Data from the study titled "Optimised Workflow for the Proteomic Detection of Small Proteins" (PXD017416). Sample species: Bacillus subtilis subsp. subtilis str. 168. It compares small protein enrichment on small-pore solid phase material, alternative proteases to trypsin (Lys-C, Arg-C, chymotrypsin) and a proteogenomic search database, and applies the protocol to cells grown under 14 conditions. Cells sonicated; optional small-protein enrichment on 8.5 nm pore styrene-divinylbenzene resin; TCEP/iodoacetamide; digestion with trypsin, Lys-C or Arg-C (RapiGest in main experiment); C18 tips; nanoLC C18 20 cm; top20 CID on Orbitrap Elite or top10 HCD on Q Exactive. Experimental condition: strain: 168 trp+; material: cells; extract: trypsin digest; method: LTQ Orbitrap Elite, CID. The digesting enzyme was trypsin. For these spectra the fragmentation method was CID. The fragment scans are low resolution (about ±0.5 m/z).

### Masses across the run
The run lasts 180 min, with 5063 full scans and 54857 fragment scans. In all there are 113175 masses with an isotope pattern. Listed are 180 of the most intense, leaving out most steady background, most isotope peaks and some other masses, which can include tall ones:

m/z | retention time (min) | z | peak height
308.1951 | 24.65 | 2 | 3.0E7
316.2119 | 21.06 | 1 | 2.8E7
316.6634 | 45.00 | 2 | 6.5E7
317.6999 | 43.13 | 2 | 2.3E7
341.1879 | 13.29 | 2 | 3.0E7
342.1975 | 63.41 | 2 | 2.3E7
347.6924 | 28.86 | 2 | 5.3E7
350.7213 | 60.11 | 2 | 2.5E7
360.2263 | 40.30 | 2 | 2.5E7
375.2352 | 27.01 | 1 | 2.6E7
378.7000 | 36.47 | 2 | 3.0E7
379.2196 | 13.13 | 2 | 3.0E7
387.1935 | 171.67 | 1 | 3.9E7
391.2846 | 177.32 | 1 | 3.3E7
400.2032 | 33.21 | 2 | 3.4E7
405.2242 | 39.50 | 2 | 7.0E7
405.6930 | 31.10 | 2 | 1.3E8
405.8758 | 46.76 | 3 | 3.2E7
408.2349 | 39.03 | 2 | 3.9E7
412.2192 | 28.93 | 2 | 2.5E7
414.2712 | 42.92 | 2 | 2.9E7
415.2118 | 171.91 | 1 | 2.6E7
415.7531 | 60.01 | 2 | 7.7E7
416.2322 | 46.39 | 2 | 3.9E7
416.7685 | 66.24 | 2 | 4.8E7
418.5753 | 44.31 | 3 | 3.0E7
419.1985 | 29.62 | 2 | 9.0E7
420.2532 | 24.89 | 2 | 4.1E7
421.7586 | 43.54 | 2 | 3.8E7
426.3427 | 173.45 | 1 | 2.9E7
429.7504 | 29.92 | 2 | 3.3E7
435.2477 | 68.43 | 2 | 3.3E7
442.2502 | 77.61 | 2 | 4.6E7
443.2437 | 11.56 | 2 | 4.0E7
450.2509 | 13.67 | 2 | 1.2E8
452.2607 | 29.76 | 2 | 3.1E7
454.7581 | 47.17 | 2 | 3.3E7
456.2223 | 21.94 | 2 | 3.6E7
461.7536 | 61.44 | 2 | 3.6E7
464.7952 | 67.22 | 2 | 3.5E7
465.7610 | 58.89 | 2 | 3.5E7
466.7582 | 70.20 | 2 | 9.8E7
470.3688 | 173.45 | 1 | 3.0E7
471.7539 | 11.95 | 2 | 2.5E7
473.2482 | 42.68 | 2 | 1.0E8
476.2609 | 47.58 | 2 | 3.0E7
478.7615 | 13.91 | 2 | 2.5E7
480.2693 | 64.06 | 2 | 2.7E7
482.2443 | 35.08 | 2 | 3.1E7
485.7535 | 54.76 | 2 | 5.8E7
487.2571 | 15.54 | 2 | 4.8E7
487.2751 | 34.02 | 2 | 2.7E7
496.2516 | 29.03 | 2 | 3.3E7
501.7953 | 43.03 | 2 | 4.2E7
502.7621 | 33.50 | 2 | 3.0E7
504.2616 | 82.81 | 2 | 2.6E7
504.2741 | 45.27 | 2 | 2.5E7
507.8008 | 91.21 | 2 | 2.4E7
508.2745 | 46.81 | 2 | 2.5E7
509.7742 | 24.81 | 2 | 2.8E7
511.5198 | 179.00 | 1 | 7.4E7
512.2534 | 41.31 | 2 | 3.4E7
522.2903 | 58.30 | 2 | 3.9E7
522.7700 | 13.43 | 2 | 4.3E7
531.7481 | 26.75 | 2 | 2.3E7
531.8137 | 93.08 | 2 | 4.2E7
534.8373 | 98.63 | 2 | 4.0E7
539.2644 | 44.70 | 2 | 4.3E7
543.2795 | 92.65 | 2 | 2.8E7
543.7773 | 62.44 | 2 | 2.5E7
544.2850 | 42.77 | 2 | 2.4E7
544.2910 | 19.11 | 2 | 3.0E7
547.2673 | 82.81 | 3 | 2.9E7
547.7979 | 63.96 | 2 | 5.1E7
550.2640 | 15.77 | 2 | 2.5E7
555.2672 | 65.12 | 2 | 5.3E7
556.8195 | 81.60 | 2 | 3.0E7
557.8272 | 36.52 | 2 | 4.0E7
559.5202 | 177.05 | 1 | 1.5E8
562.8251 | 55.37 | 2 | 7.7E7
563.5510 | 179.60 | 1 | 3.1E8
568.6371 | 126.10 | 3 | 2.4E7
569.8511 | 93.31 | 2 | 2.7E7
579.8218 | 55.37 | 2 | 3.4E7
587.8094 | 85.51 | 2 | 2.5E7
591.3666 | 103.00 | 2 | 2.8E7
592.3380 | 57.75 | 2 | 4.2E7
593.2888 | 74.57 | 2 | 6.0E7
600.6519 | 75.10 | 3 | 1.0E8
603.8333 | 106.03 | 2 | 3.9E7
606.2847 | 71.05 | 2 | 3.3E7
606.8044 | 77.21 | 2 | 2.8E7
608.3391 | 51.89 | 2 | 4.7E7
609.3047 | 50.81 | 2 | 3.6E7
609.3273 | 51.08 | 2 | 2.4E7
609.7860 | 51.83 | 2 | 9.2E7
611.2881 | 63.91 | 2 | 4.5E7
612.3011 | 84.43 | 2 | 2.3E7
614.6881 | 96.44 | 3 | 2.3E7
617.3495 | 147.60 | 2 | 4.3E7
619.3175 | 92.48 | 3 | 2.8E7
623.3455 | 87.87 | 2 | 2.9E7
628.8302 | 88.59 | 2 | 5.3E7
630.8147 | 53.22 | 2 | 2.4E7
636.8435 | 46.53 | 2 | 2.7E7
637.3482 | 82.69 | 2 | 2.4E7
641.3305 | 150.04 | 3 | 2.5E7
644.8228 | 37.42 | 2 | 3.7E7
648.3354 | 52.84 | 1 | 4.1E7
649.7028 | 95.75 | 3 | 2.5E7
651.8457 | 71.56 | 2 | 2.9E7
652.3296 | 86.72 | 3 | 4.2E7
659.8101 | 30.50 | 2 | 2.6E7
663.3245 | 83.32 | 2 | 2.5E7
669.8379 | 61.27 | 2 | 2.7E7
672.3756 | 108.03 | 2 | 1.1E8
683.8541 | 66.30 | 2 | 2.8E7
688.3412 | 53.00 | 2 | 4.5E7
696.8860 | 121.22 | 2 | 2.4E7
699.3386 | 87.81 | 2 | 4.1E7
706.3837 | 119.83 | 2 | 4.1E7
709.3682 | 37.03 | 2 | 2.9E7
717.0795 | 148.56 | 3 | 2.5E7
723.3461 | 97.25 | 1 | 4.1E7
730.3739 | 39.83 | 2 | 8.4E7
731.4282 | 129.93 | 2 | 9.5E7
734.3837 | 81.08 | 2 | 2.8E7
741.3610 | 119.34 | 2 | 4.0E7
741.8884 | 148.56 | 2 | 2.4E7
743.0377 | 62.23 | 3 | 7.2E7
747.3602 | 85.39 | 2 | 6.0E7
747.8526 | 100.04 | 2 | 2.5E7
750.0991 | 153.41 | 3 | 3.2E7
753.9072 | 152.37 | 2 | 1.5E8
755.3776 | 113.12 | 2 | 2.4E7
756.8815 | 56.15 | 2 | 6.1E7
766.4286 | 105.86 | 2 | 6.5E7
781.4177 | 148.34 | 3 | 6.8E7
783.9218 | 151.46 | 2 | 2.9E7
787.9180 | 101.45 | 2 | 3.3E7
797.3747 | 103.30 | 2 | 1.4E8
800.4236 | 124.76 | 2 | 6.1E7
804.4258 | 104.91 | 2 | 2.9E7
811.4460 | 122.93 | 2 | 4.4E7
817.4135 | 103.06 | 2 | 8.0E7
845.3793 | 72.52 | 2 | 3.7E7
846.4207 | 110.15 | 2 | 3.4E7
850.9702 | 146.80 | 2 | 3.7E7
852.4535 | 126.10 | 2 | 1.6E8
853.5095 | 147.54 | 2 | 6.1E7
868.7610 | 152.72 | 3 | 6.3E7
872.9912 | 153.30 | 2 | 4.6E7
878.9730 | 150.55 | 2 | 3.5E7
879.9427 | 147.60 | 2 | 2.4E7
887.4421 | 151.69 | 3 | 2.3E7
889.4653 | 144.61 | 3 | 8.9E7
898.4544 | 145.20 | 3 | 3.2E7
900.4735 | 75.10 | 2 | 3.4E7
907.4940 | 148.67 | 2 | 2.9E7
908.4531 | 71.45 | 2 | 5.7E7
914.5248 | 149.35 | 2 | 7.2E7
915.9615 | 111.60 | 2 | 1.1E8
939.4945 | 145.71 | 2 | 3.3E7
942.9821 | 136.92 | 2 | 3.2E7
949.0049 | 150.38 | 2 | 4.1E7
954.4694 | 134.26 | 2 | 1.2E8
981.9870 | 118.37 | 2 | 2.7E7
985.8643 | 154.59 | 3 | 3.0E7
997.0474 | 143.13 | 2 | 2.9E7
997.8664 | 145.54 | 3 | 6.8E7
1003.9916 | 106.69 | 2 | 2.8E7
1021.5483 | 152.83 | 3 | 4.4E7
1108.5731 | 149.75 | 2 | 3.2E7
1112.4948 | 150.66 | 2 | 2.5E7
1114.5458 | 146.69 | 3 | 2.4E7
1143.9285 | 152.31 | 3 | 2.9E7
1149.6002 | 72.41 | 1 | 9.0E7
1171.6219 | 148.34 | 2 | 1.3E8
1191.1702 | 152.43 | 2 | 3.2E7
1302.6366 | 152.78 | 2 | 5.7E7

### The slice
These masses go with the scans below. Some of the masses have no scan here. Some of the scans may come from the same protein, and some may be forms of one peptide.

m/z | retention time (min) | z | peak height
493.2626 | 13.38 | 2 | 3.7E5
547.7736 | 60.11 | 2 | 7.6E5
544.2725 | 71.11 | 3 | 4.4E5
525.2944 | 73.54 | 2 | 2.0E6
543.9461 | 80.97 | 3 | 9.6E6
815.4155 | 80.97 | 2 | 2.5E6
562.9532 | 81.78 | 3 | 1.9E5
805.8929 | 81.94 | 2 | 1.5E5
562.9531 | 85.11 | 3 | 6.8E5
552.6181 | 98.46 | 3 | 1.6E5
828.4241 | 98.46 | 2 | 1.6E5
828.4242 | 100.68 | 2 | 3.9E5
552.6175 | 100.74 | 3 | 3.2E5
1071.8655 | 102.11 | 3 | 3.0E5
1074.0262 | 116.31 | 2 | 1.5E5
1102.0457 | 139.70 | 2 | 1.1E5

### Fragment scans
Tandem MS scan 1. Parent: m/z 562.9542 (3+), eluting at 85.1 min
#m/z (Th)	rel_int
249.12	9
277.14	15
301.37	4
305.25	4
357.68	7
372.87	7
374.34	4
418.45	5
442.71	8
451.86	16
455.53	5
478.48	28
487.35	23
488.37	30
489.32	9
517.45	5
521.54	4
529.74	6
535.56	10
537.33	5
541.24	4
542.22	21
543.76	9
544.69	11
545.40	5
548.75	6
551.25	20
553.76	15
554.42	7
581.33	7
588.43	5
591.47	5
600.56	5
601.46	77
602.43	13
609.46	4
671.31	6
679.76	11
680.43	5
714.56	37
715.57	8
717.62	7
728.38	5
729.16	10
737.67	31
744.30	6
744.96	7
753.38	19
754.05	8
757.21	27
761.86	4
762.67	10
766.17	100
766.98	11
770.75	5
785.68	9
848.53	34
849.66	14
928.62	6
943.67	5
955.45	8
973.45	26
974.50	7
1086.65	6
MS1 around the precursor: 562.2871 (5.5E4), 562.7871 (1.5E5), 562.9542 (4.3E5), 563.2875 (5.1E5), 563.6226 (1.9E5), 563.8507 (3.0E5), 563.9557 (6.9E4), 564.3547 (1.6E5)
Likeliest peptide: [Carbamidomethyl]-VGDDHYGTAILNNLK (prob. 75%)
From: Ribokinase (rbsK, P36945), if the peptide is right
Peak identities: 372.87 b6++, 374.34 y3, 451.86 b8++, 478.48 b9-H2O++, 487.35 b9++, 488.37 y4, 489.32 y4 M+1, 543.76 b10++, 553.76 y10++, 581.33 b5, 600.56 b11++, 601.46 y5, 602.43 y5 M+1, 679.76 y12++, 714.56 y6, 715.57 y6 M+1, 737.67 y13++, 744.30 b6, 766.17 y14++, 785.68 y7, 943.67 y9, 955.45 b9-H2O, 973.45 b9, 974.50 b9 M+1, 1086.65 b10

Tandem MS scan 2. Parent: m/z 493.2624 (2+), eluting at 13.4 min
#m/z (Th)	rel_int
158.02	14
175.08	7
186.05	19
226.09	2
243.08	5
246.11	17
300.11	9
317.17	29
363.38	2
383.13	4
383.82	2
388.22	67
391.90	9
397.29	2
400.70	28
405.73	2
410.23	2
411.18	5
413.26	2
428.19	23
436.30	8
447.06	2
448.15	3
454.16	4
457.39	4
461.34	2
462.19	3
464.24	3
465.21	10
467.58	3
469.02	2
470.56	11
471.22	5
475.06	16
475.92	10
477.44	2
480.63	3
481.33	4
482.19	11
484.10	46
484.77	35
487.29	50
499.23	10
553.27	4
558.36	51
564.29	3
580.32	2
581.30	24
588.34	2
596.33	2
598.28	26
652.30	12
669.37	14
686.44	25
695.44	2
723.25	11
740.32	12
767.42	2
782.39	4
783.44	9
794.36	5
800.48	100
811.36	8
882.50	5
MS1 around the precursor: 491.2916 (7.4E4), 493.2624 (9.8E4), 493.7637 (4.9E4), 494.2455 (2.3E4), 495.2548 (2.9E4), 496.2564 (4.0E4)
Likeliest peptide: [Carbamidomethyl]-GANQAVAAAR (prob. 40%)
From: Ribokinase (rbsK, P36945), if the peptide is right
Peak identities: 158.02 a2 or y1-NH3, 175.08 y1, 186.05 b2, 246.11 y2, 300.11 b3, 317.17 y3, 388.22 y4, 400.70 y8++, 410.23 b4-H2O, 411.18 b4-NH3, 428.19 b4, 436.30 y9++, 471.22 a5, 481.33 b5-H2O, 482.19 b5-NH3, 484.10 prec-H2O++, 487.29 y5, 499.23 b5, 558.36 y6, 580.32 b6-H2O, 581.30 b6-NH3, 598.28 b6, 652.30 b7-NH3, 669.37 b7, 686.44 y7, 723.25 b8-NH3, 740.32 b8, 782.39 y8-H2O, 783.44 y8-NH3 or a9, 794.36 b9-NH3, 800.48 y8, 811.36 b9

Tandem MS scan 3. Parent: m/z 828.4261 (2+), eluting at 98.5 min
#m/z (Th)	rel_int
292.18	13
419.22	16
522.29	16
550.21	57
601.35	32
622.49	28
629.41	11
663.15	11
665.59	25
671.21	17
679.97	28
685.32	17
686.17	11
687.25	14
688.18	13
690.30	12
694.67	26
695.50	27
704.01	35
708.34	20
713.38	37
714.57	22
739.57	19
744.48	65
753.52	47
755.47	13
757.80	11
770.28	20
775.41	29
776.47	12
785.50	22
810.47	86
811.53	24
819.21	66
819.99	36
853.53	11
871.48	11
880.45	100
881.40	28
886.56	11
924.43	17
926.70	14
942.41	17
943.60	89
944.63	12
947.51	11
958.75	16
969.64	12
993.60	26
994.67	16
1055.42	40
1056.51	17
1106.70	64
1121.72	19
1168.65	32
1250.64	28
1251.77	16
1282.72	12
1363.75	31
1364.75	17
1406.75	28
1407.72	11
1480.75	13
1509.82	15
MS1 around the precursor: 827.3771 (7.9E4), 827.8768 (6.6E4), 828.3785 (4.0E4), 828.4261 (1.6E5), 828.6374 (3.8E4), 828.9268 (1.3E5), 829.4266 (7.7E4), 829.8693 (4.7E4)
Likeliest peptide: [Delta:H(2)C(2)]-VGDDHYGTAILNNLK (prob. 80%)
From: Ribokinase (rbsK, P36945), if the peptide is right
Peak identities: 522.29 a5, 550.21 b5, 601.35 y5, 622.49 y11++, 679.97 y12++, 685.32 a6, 713.38 b6, 755.47 b14++, 770.28 b7, 785.50 y7, 819.21 prec-H2O++, 871.48 b8, 886.56 y8, 924.43 b9-H2O, 942.41 b9, 943.60 y9, 944.63 y9 M+1, 1055.42 b10, 1056.51 b10 M+1, 1106.70 y10, 1168.65 b11, 1282.72 b12, 1509.82 b14

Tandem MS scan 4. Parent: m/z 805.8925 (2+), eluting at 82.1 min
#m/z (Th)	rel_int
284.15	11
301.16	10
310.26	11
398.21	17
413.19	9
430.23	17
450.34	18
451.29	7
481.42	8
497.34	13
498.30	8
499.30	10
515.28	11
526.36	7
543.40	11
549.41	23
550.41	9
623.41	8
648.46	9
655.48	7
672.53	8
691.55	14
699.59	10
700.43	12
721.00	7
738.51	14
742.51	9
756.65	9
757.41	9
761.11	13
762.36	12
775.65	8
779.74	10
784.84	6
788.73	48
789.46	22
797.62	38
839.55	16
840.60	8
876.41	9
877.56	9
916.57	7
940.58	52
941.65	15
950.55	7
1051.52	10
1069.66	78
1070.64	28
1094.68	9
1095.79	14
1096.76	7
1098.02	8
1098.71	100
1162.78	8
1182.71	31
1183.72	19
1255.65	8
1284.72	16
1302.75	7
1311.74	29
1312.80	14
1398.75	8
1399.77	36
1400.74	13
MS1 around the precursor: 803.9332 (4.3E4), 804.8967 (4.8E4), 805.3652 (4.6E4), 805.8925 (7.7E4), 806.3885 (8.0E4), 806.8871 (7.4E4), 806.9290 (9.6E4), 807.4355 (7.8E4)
Likeliest peptide: VIGSC[Carbamidomethyl]SMDLVVTSDK (prob. 85%)
From: Ribokinase (rbsK, P36945)
Peak identities: 450.34 y4, 451.29 y4 M+1, 499.30 b5-H2O, 549.41 y5, 550.41 y5 M+1, 648.46 y6, 756.65 y14++, 876.41 y8, 1094.68 y10, 1398.75 y13

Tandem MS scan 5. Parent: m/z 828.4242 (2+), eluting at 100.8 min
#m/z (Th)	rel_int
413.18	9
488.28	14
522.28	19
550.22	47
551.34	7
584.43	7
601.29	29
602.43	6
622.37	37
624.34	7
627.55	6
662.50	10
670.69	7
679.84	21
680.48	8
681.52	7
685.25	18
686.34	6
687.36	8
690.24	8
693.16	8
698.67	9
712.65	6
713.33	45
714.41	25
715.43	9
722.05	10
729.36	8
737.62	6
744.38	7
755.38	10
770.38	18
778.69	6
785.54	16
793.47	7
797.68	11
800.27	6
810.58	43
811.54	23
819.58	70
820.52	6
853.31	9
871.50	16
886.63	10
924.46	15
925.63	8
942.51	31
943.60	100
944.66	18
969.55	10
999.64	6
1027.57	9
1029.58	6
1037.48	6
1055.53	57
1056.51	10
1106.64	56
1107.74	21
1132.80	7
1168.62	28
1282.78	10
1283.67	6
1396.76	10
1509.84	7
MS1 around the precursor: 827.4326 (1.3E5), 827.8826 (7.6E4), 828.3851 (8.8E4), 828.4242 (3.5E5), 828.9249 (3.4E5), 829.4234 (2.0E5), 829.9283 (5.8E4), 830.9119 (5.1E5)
Likeliest peptide: [Delta:H(2)C(2)]-VGDDHYGTAILNNLK (prob. 80%)
From: Ribokinase (rbsK, P36945), if the peptide is right
Peak identities: 413.18 b4, 488.28 y4, 522.28 a5, 550.22 b5, 551.34 b5 M+1, 584.43 y5-NH3, 601.29 y5, 602.43 y5 M+1, 622.37 y11++, 679.84 y12++, 685.25 a6, 713.33 b6, 737.62 y13++, 755.38 b14++, 770.38 b7, 785.54 y7, 819.58 prec-H2O++, 853.31 b8-H2O, 871.50 b8, 886.63 y8, 924.46 b9-H2O, 942.51 b9, 943.60 y9, 944.66 y9 M+1, 1027.57 a10, 1037.48 b10-H2O, 1055.53 b10, 1056.51 b10 M+1, 1106.64 y10, 1107.74 y10 M+1, 1168.62 b11, 1282.78 b12, 1283.67 b12 M+1, 1396.76 b13, 1509.84 b14

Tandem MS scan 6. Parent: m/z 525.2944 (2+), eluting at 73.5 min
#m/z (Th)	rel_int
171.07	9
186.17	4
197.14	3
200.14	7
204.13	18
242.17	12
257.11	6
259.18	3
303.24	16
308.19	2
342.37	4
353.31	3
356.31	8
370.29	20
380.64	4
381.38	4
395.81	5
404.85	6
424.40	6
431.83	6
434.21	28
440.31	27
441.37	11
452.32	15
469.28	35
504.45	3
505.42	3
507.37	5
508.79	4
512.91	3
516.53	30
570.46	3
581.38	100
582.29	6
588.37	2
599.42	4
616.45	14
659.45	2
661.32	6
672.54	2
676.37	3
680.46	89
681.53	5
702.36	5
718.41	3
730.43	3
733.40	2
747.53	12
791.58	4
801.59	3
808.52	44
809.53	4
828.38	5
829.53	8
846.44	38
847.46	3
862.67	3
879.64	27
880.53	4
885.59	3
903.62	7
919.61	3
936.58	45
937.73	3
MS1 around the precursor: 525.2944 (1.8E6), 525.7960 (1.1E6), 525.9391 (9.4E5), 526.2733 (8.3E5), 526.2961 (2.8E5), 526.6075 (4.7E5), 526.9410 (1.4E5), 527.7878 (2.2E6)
Likeliest peptide: LGAQVFMVGK (prob. 99%)
From: Ribokinase (rbsK, P36945)
Peak identities: 171.07 b2, 186.17 y2-H2O, 204.13 y2, 242.17 b3, 303.24 y3, 342.37 a4, 353.31 b4-NH3, 370.29 b4, 434.21 y4, 440.31 y8++, 452.32 b5-NH3, 469.28 b5, 516.53 prec-H2O++, 581.38 y5, 582.29 y5 M+1, 599.42 b6-NH3, 616.45 b6, 680.46 y6, 681.53 y6 M+1, 730.43 b7-NH3, 747.53 b7, 791.58 y7-NH3, 808.52 y7, 809.53 y7 M+1, 829.53 b8-NH3, 846.44 b8, 847.46 b8 M+1, 879.64 y8, 880.53 y8 M+1, 885.59 b9-H2O, 903.62 b9, 919.61 y9-NH3, 936.58 y9, 937.73 y9 M+1

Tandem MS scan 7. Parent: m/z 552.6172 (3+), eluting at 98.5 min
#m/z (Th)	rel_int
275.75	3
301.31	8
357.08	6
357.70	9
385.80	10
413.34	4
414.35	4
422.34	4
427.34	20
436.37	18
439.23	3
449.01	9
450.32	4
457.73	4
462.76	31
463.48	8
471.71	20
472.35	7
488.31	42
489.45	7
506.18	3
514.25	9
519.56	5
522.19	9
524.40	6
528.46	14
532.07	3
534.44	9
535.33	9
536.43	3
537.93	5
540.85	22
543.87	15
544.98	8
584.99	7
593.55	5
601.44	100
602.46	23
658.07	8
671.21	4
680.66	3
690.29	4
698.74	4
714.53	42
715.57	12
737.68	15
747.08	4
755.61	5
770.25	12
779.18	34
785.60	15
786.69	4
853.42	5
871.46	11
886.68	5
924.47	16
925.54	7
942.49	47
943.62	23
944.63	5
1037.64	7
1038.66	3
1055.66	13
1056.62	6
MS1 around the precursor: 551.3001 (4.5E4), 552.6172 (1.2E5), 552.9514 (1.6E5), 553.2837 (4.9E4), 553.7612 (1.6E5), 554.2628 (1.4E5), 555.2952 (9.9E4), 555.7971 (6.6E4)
Likeliest peptide: [Delta:H(2)C(2)]-VGDDHYGTAILNNLK (prob. 75%)
From: Ribokinase (rbsK, P36945), if the peptide is right
Peak identities: 275.75 b5++, 301.31 y5++, 385.80 b7++, 413.34 b4, 427.34 b8-H2O++, 436.37 b8++, 462.76 b9-H2O++, 471.71 b9++, 488.31 y4, 489.45 y4 M+1, 528.46 b10++, 584.99 b11++, 601.44 y5, 602.46 y5 M+1, 714.53 y6, 715.57 y6 M+1, 737.68 y13++, 755.61 b14++, 770.25 b7, 785.60 y7, 786.69 y7 M+1, 853.42 b8-H2O, 871.46 b8, 886.68 y8, 924.47 b9-H2O, 925.54 b9-H2O M+1, 942.49 b9, 1055.66 b10, 1056.62 b10 M+1

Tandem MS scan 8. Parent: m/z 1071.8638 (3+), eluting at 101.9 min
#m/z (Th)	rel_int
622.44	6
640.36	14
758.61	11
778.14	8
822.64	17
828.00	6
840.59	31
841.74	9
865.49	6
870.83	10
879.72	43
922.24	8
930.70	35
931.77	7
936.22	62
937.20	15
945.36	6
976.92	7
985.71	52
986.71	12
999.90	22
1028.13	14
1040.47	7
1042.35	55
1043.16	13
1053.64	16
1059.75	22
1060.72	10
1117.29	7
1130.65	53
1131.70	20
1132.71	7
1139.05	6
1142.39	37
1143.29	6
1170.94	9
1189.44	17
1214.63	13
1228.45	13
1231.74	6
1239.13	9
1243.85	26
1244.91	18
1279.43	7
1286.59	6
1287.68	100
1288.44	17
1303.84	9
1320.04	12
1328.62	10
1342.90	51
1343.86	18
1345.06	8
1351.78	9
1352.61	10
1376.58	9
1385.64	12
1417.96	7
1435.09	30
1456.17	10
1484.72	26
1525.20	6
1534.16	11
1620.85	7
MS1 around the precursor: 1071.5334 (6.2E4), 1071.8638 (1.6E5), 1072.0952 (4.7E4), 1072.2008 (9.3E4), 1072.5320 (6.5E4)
Likeliest peptide: unidentified

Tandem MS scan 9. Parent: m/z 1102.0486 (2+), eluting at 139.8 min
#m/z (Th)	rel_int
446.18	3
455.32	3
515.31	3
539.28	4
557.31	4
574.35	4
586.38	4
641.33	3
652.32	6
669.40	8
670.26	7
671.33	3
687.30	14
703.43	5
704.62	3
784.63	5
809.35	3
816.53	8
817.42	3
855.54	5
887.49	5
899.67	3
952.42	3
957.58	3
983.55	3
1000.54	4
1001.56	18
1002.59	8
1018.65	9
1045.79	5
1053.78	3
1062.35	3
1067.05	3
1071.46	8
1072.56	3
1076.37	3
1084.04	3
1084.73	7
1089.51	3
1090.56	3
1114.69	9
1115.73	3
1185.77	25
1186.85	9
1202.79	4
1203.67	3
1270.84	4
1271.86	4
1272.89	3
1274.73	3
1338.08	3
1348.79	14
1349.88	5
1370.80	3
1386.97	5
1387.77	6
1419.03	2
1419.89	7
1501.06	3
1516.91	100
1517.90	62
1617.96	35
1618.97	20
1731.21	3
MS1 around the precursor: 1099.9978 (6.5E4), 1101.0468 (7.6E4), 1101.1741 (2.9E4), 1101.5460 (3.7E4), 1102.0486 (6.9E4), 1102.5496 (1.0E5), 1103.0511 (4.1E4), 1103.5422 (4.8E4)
Likeliest peptide: GANDDITPAYALNALEQIE[Carbamidomethyl]K (prob. 70%)
From: Ribokinase (rbsK, P36945), if the peptide is right
Peak identities: 455.32 b5-H2O, 557.31 y4-NH3, 574.35 y4, 586.38 b6, 669.40 b7-H2O, 687.30 b7, 703.43 y5, 816.53 y6, 817.42 y6 M+1, 855.54 b9, 887.49 y7, 983.55 y8-H2O, 1000.54 b10-H2O, 1001.56 y8 or b10-NH3, 1018.65 b10, 1089.51 b11, 1090.56 b11 M+1, 1114.69 y9, 1115.73 y9 M+1, 1185.77 y10, 1186.85 y10 M+1, 1202.79 b12, 1203.67 b12 M+1, 1348.79 y11, 1349.88 y11 M+1, 1370.80 b14-NH3, 1387.77 b14, 1419.89 y12, 1516.91 y13, 1517.90 y13 M+1, 1617.96 y14, 1618.97 y14 M+1

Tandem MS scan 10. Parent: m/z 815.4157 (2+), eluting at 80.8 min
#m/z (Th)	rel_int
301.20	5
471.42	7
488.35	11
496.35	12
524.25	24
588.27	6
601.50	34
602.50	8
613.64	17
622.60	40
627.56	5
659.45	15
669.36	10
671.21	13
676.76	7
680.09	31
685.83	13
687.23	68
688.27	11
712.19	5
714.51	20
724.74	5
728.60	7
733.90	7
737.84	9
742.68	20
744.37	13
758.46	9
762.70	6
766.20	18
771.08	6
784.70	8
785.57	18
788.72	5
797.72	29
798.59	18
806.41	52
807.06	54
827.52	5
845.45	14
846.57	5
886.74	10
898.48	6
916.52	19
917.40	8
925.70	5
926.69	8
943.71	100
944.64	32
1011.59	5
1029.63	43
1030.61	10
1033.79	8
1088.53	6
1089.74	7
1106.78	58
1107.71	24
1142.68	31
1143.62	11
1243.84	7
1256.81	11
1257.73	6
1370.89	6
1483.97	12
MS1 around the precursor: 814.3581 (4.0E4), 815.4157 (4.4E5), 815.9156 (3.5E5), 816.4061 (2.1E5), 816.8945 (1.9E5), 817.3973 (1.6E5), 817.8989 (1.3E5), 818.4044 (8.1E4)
Likeliest peptide: VGDDHYGTAILNNLK (prob. 99%)
From: Ribokinase (rbsK, P36945)
Peak identities: 471.42 y4-NH3, 488.35 y4, 496.35 a5, 524.25 b5, 601.50 y5, 602.50 y5 M+1, 613.64 y11-H2O++, 622.60 y11++, 659.45 a6, 669.36 b6-H2O, 680.09 y12++, 687.23 b6, 688.27 b6 M+1, 714.51 y6, 728.60 y13-H2O++, 742.68 b14++, 744.37 b7, 766.20 y14++, 785.57 y7, 806.41 prec-H2O++, 827.52 b8-H2O, 845.45 b8, 846.57 b8 M+1, 886.74 y8, 898.48 b9-H2O, 916.52 b9, 917.40 b9 M+1, 925.70 y9-H2O, 926.69 y9-NH3, 943.71 y9, 944.64 y9 M+1, 1011.59 b10-H2O, 1029.63 b10, 1030.61 b10 M+1, 1089.74 y10-NH3, 1106.78 y10, 1107.71 y10 M+1, 1142.68 b11, 1143.62 b11 M+1, 1243.84 y11, 1256.81 b12, 1257.73 b12 M+1, 1370.89 b13, 1483.97 b14

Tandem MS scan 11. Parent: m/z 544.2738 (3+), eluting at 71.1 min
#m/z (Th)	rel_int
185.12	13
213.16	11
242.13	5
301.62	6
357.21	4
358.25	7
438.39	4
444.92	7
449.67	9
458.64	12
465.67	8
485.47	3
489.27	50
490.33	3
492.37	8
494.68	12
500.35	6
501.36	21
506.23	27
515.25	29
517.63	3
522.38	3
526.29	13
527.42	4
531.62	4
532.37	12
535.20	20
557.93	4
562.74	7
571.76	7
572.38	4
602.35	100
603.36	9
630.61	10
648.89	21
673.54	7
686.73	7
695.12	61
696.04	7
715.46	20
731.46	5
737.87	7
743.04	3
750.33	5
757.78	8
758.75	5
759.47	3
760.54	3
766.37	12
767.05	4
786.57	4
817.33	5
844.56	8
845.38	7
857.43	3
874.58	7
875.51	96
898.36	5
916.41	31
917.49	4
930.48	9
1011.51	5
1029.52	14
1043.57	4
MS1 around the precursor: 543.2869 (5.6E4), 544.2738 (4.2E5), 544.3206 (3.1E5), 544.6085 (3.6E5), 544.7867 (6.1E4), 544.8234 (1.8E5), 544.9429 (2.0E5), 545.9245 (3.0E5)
Compared with scan 10, the neutral mass is about 0.98 Da heavier. Shared peaks include scan 10's b9, b10, b14++ and y14++.
Likeliest peptide: VGDDHYGTAILNN[Deamidated]LK (prob. 55%); VGDDHYGTAILN[Deamidated]NLK (prob. 45%)
From: Ribokinase (rbsK, P36945)
Peak identities under the best match: 357.21 y3-H2O, 449.67 b9-H2O++, 458.64 b9++, 489.27 y4, 490.33 y4 M+1, 492.37 y13+++, 506.23 b5-H2O or b10-H2O++, 515.25 b10++, 571.76 b11++, 602.35 y5, 603.36 y5 M+1, 715.46 y6, 737.87 y13++, 743.04 b14++, 766.37 y14++, 786.57 y7, 898.36 b9-H2O, 916.41 b9, 917.49 b9 M+1, 1011.51 b10-H2O, 1029.52 b10

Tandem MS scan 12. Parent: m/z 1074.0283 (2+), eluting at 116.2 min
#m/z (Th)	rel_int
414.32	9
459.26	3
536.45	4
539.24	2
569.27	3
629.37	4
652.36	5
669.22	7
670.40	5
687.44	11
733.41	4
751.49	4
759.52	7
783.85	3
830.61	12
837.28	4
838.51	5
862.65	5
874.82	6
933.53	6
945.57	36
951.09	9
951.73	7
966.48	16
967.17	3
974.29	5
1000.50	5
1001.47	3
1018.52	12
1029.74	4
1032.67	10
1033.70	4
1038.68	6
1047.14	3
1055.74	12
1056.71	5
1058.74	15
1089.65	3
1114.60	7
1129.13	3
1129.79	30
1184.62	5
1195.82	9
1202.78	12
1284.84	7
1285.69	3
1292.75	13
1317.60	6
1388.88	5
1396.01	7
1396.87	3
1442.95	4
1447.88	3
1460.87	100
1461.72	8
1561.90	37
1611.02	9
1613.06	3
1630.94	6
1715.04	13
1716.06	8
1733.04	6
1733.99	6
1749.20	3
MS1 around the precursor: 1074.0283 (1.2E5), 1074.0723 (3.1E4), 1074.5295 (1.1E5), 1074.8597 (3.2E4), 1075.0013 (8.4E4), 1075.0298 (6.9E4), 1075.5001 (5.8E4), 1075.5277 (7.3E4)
Likeliest peptide: GANDDITPAYALN[Deamidated]ALEQIEK (prob. 99%)
From: Ribokinase (rbsK, P36945)
Peak identities: 569.27 b6-NH3, 629.37 y5-NH3, 687.44 b7, 759.52 y6, 830.61 y7, 838.51 b9-NH3, 945.57 y8, 1000.50 b10-H2O, 1018.52 b10, 1058.74 y9, 1089.65 b11, 1129.79 y10, 1184.62 b12-H2O, 1202.78 b12, 1292.75 y11, 1317.60 b13, 1388.88 b14, 1442.95 y13-H2O, 1460.87 y13, 1461.72 y13 M+1, 1561.90 y14, 1630.94 b16

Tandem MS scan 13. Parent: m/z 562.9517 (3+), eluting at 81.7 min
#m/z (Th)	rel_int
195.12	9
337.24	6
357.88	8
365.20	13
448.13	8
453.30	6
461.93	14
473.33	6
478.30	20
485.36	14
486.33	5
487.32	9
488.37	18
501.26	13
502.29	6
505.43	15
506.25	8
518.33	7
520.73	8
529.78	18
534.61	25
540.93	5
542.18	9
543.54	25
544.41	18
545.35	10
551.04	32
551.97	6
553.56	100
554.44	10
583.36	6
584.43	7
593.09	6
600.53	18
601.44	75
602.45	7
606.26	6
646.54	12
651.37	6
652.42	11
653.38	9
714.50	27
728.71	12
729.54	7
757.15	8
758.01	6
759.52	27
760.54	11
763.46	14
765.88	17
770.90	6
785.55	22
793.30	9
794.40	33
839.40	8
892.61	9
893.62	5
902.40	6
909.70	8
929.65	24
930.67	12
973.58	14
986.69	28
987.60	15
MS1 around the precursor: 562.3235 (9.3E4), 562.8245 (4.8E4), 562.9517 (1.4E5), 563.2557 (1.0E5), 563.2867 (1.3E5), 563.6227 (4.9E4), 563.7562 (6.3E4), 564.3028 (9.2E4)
Likeliest peptide: VGDDH[Carbamidomethyl]YGTAILNNLK (prob. 45%); [Carbamidomethyl]-VGDDHYGTAILNNLK (prob. 10%); VGDD[Carbamidomethyl]HYGTAILNNLK (prob. 10%); VGD[Carbamidomethyl]DHYGTAILNNLK (prob. 10%)
From: Ribokinase (rbsK, P36945), if the peptide is right
Peak identities under the best match: 357.88 y6++, 478.30 b9-H2O++, 487.32 b9++, 488.37 y4, 553.56 y10++, 583.36 y5-H2O, 584.43 y5-NH3, 600.53 b11++, 601.44 y5, 602.45 y5 M+1, 714.50 y6, 765.88 y13++, 770.90 b14++, 785.55 y7, 794.40 y14++, 902.40 b8, 973.58 b9

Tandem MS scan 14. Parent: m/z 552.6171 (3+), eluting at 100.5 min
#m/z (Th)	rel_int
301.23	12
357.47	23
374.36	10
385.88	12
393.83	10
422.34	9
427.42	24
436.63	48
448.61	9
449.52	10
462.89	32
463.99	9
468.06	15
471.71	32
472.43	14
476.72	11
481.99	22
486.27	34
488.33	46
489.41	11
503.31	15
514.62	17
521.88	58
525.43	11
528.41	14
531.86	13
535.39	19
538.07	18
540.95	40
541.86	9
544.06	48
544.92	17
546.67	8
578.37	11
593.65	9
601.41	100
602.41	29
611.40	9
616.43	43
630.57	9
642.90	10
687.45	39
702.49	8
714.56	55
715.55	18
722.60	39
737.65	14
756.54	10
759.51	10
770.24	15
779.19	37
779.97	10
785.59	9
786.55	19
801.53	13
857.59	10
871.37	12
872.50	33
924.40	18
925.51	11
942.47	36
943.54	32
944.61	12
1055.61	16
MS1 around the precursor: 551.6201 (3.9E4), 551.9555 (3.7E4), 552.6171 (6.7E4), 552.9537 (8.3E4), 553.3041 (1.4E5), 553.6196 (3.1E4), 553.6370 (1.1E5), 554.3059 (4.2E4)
Likeliest peptide: [Delta:H(2)C(2)]-VGDDHYGTAILNNLK (prob. 45%)
From: Ribokinase (rbsK, P36945), if the peptide is right
Peak identities: 301.23 y5++, 374.36 y3, 385.88 b7++, 436.63 b8++, 462.89 b9-H2O++, 471.71 b9++, 472.43 y9++, 488.33 y4, 489.41 y4 M+1, 528.41 b10++, 546.67 prec-H2O+++, 601.41 y5, 602.41 y5 M+1, 714.56 y6, 715.55 y6 M+1, 737.65 y13++, 785.59 y7, 871.37 b8, 924.40 b9-H2O, 925.51 b9-H2O M+1, 942.47 b9, 1055.61 b10

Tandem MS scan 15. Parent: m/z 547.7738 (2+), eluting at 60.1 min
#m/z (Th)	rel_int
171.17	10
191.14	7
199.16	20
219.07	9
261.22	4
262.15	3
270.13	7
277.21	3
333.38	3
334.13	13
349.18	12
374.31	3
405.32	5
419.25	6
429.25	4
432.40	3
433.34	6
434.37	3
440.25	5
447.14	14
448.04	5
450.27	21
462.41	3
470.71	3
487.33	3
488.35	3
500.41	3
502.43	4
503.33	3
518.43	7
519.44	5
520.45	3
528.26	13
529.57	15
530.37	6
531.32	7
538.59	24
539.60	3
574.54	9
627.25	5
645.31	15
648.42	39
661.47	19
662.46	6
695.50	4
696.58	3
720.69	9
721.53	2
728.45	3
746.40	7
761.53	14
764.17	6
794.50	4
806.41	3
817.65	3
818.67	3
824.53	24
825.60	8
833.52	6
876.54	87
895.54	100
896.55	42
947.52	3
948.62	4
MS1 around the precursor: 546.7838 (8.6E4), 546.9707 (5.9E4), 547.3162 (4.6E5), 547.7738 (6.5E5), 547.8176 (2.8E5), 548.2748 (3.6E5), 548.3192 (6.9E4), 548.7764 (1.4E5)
Relative to scan 4, the neutral mass is about 516.24 Da lighter. Recurring here: scan 4's y4, y6 and y8.
Likeliest peptide: SMDLVVTSDK (prob. 99%)
From: Ribokinase (rbsK, P36945)
Peak identities: 191.14 a2, 219.07 b2, 262.15 y2, 334.13 b3, 349.18 y3, 419.25 a4, 429.25 b4-H2O, 447.14 b4, 448.04 b4 M+1, 450.27 y4, 528.26 b5-H2O, 531.32 y5-H2O, 538.59 prec-H2O++, 627.25 b6-H2O, 645.31 b6, 648.42 y6, 728.45 b7-H2O, 746.40 b7, 761.53 y7, 833.52 b8, 876.54 y8

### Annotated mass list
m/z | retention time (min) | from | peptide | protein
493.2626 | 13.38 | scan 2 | [Carbamidomethyl]-GANQAVAAAR (only a guess) | rbsK, if the peptide is right
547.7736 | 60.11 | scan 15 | SMDLVVTSDK | rbsK
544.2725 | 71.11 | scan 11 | VGDDHYGTAILNN[Deamidated]LK (site uncertain) | rbsK
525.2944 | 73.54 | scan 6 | LGAQVFMVGK | rbsK
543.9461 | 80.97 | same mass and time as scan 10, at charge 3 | VGDDHYGTAILNNLK | rbsK
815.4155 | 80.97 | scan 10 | VGDDHYGTAILNNLK | rbsK
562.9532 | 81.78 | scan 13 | VGDDH[Carbamidomethyl]YGTAILNNLK (only a guess) | rbsK, if the peptide is right
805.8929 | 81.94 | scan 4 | VIGSC[Carbamidomethyl]SMDLVVTSDK | rbsK
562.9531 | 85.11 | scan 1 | [Carbamidomethyl]-VGDDHYGTAILNNLK (uncertain) | rbsK, if the peptide is right
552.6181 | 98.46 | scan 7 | [Delta:H(2)C(2)]-VGDDHYGTAILNNLK (uncertain) | rbsK, if the peptide is right
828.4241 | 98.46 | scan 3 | [Delta:H(2)C(2)]-VGDDHYGTAILNNLK (uncertain) | rbsK, if the peptide is right
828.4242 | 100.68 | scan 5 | [Delta:H(2)C(2)]-VGDDHYGTAILNNLK (uncertain) | rbsK, if the peptide is right
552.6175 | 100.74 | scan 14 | [Delta:H(2)C(2)]-VGDDHYGTAILNNLK (only a guess) | rbsK, if the peptide is right
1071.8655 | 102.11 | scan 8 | not assigned | -
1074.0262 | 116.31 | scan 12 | GANDDITPAYALN[Deamidated]ALEQIEK | rbsK
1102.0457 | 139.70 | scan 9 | GANDDITPAYALNALEQIE[Carbamidomethyl]K (uncertain) | rbsK, if the peptide is right

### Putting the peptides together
- Scans 4, 6, 10, 11, 12 and 15: 5 peptides of Ribokinase (rbsK, P36945). These scans cover residues 6-20, 51-75 and 111-130 of its 293 residues. Scans 1, 2, 3, 5, 7, 9, 13 and 14 may belong here too.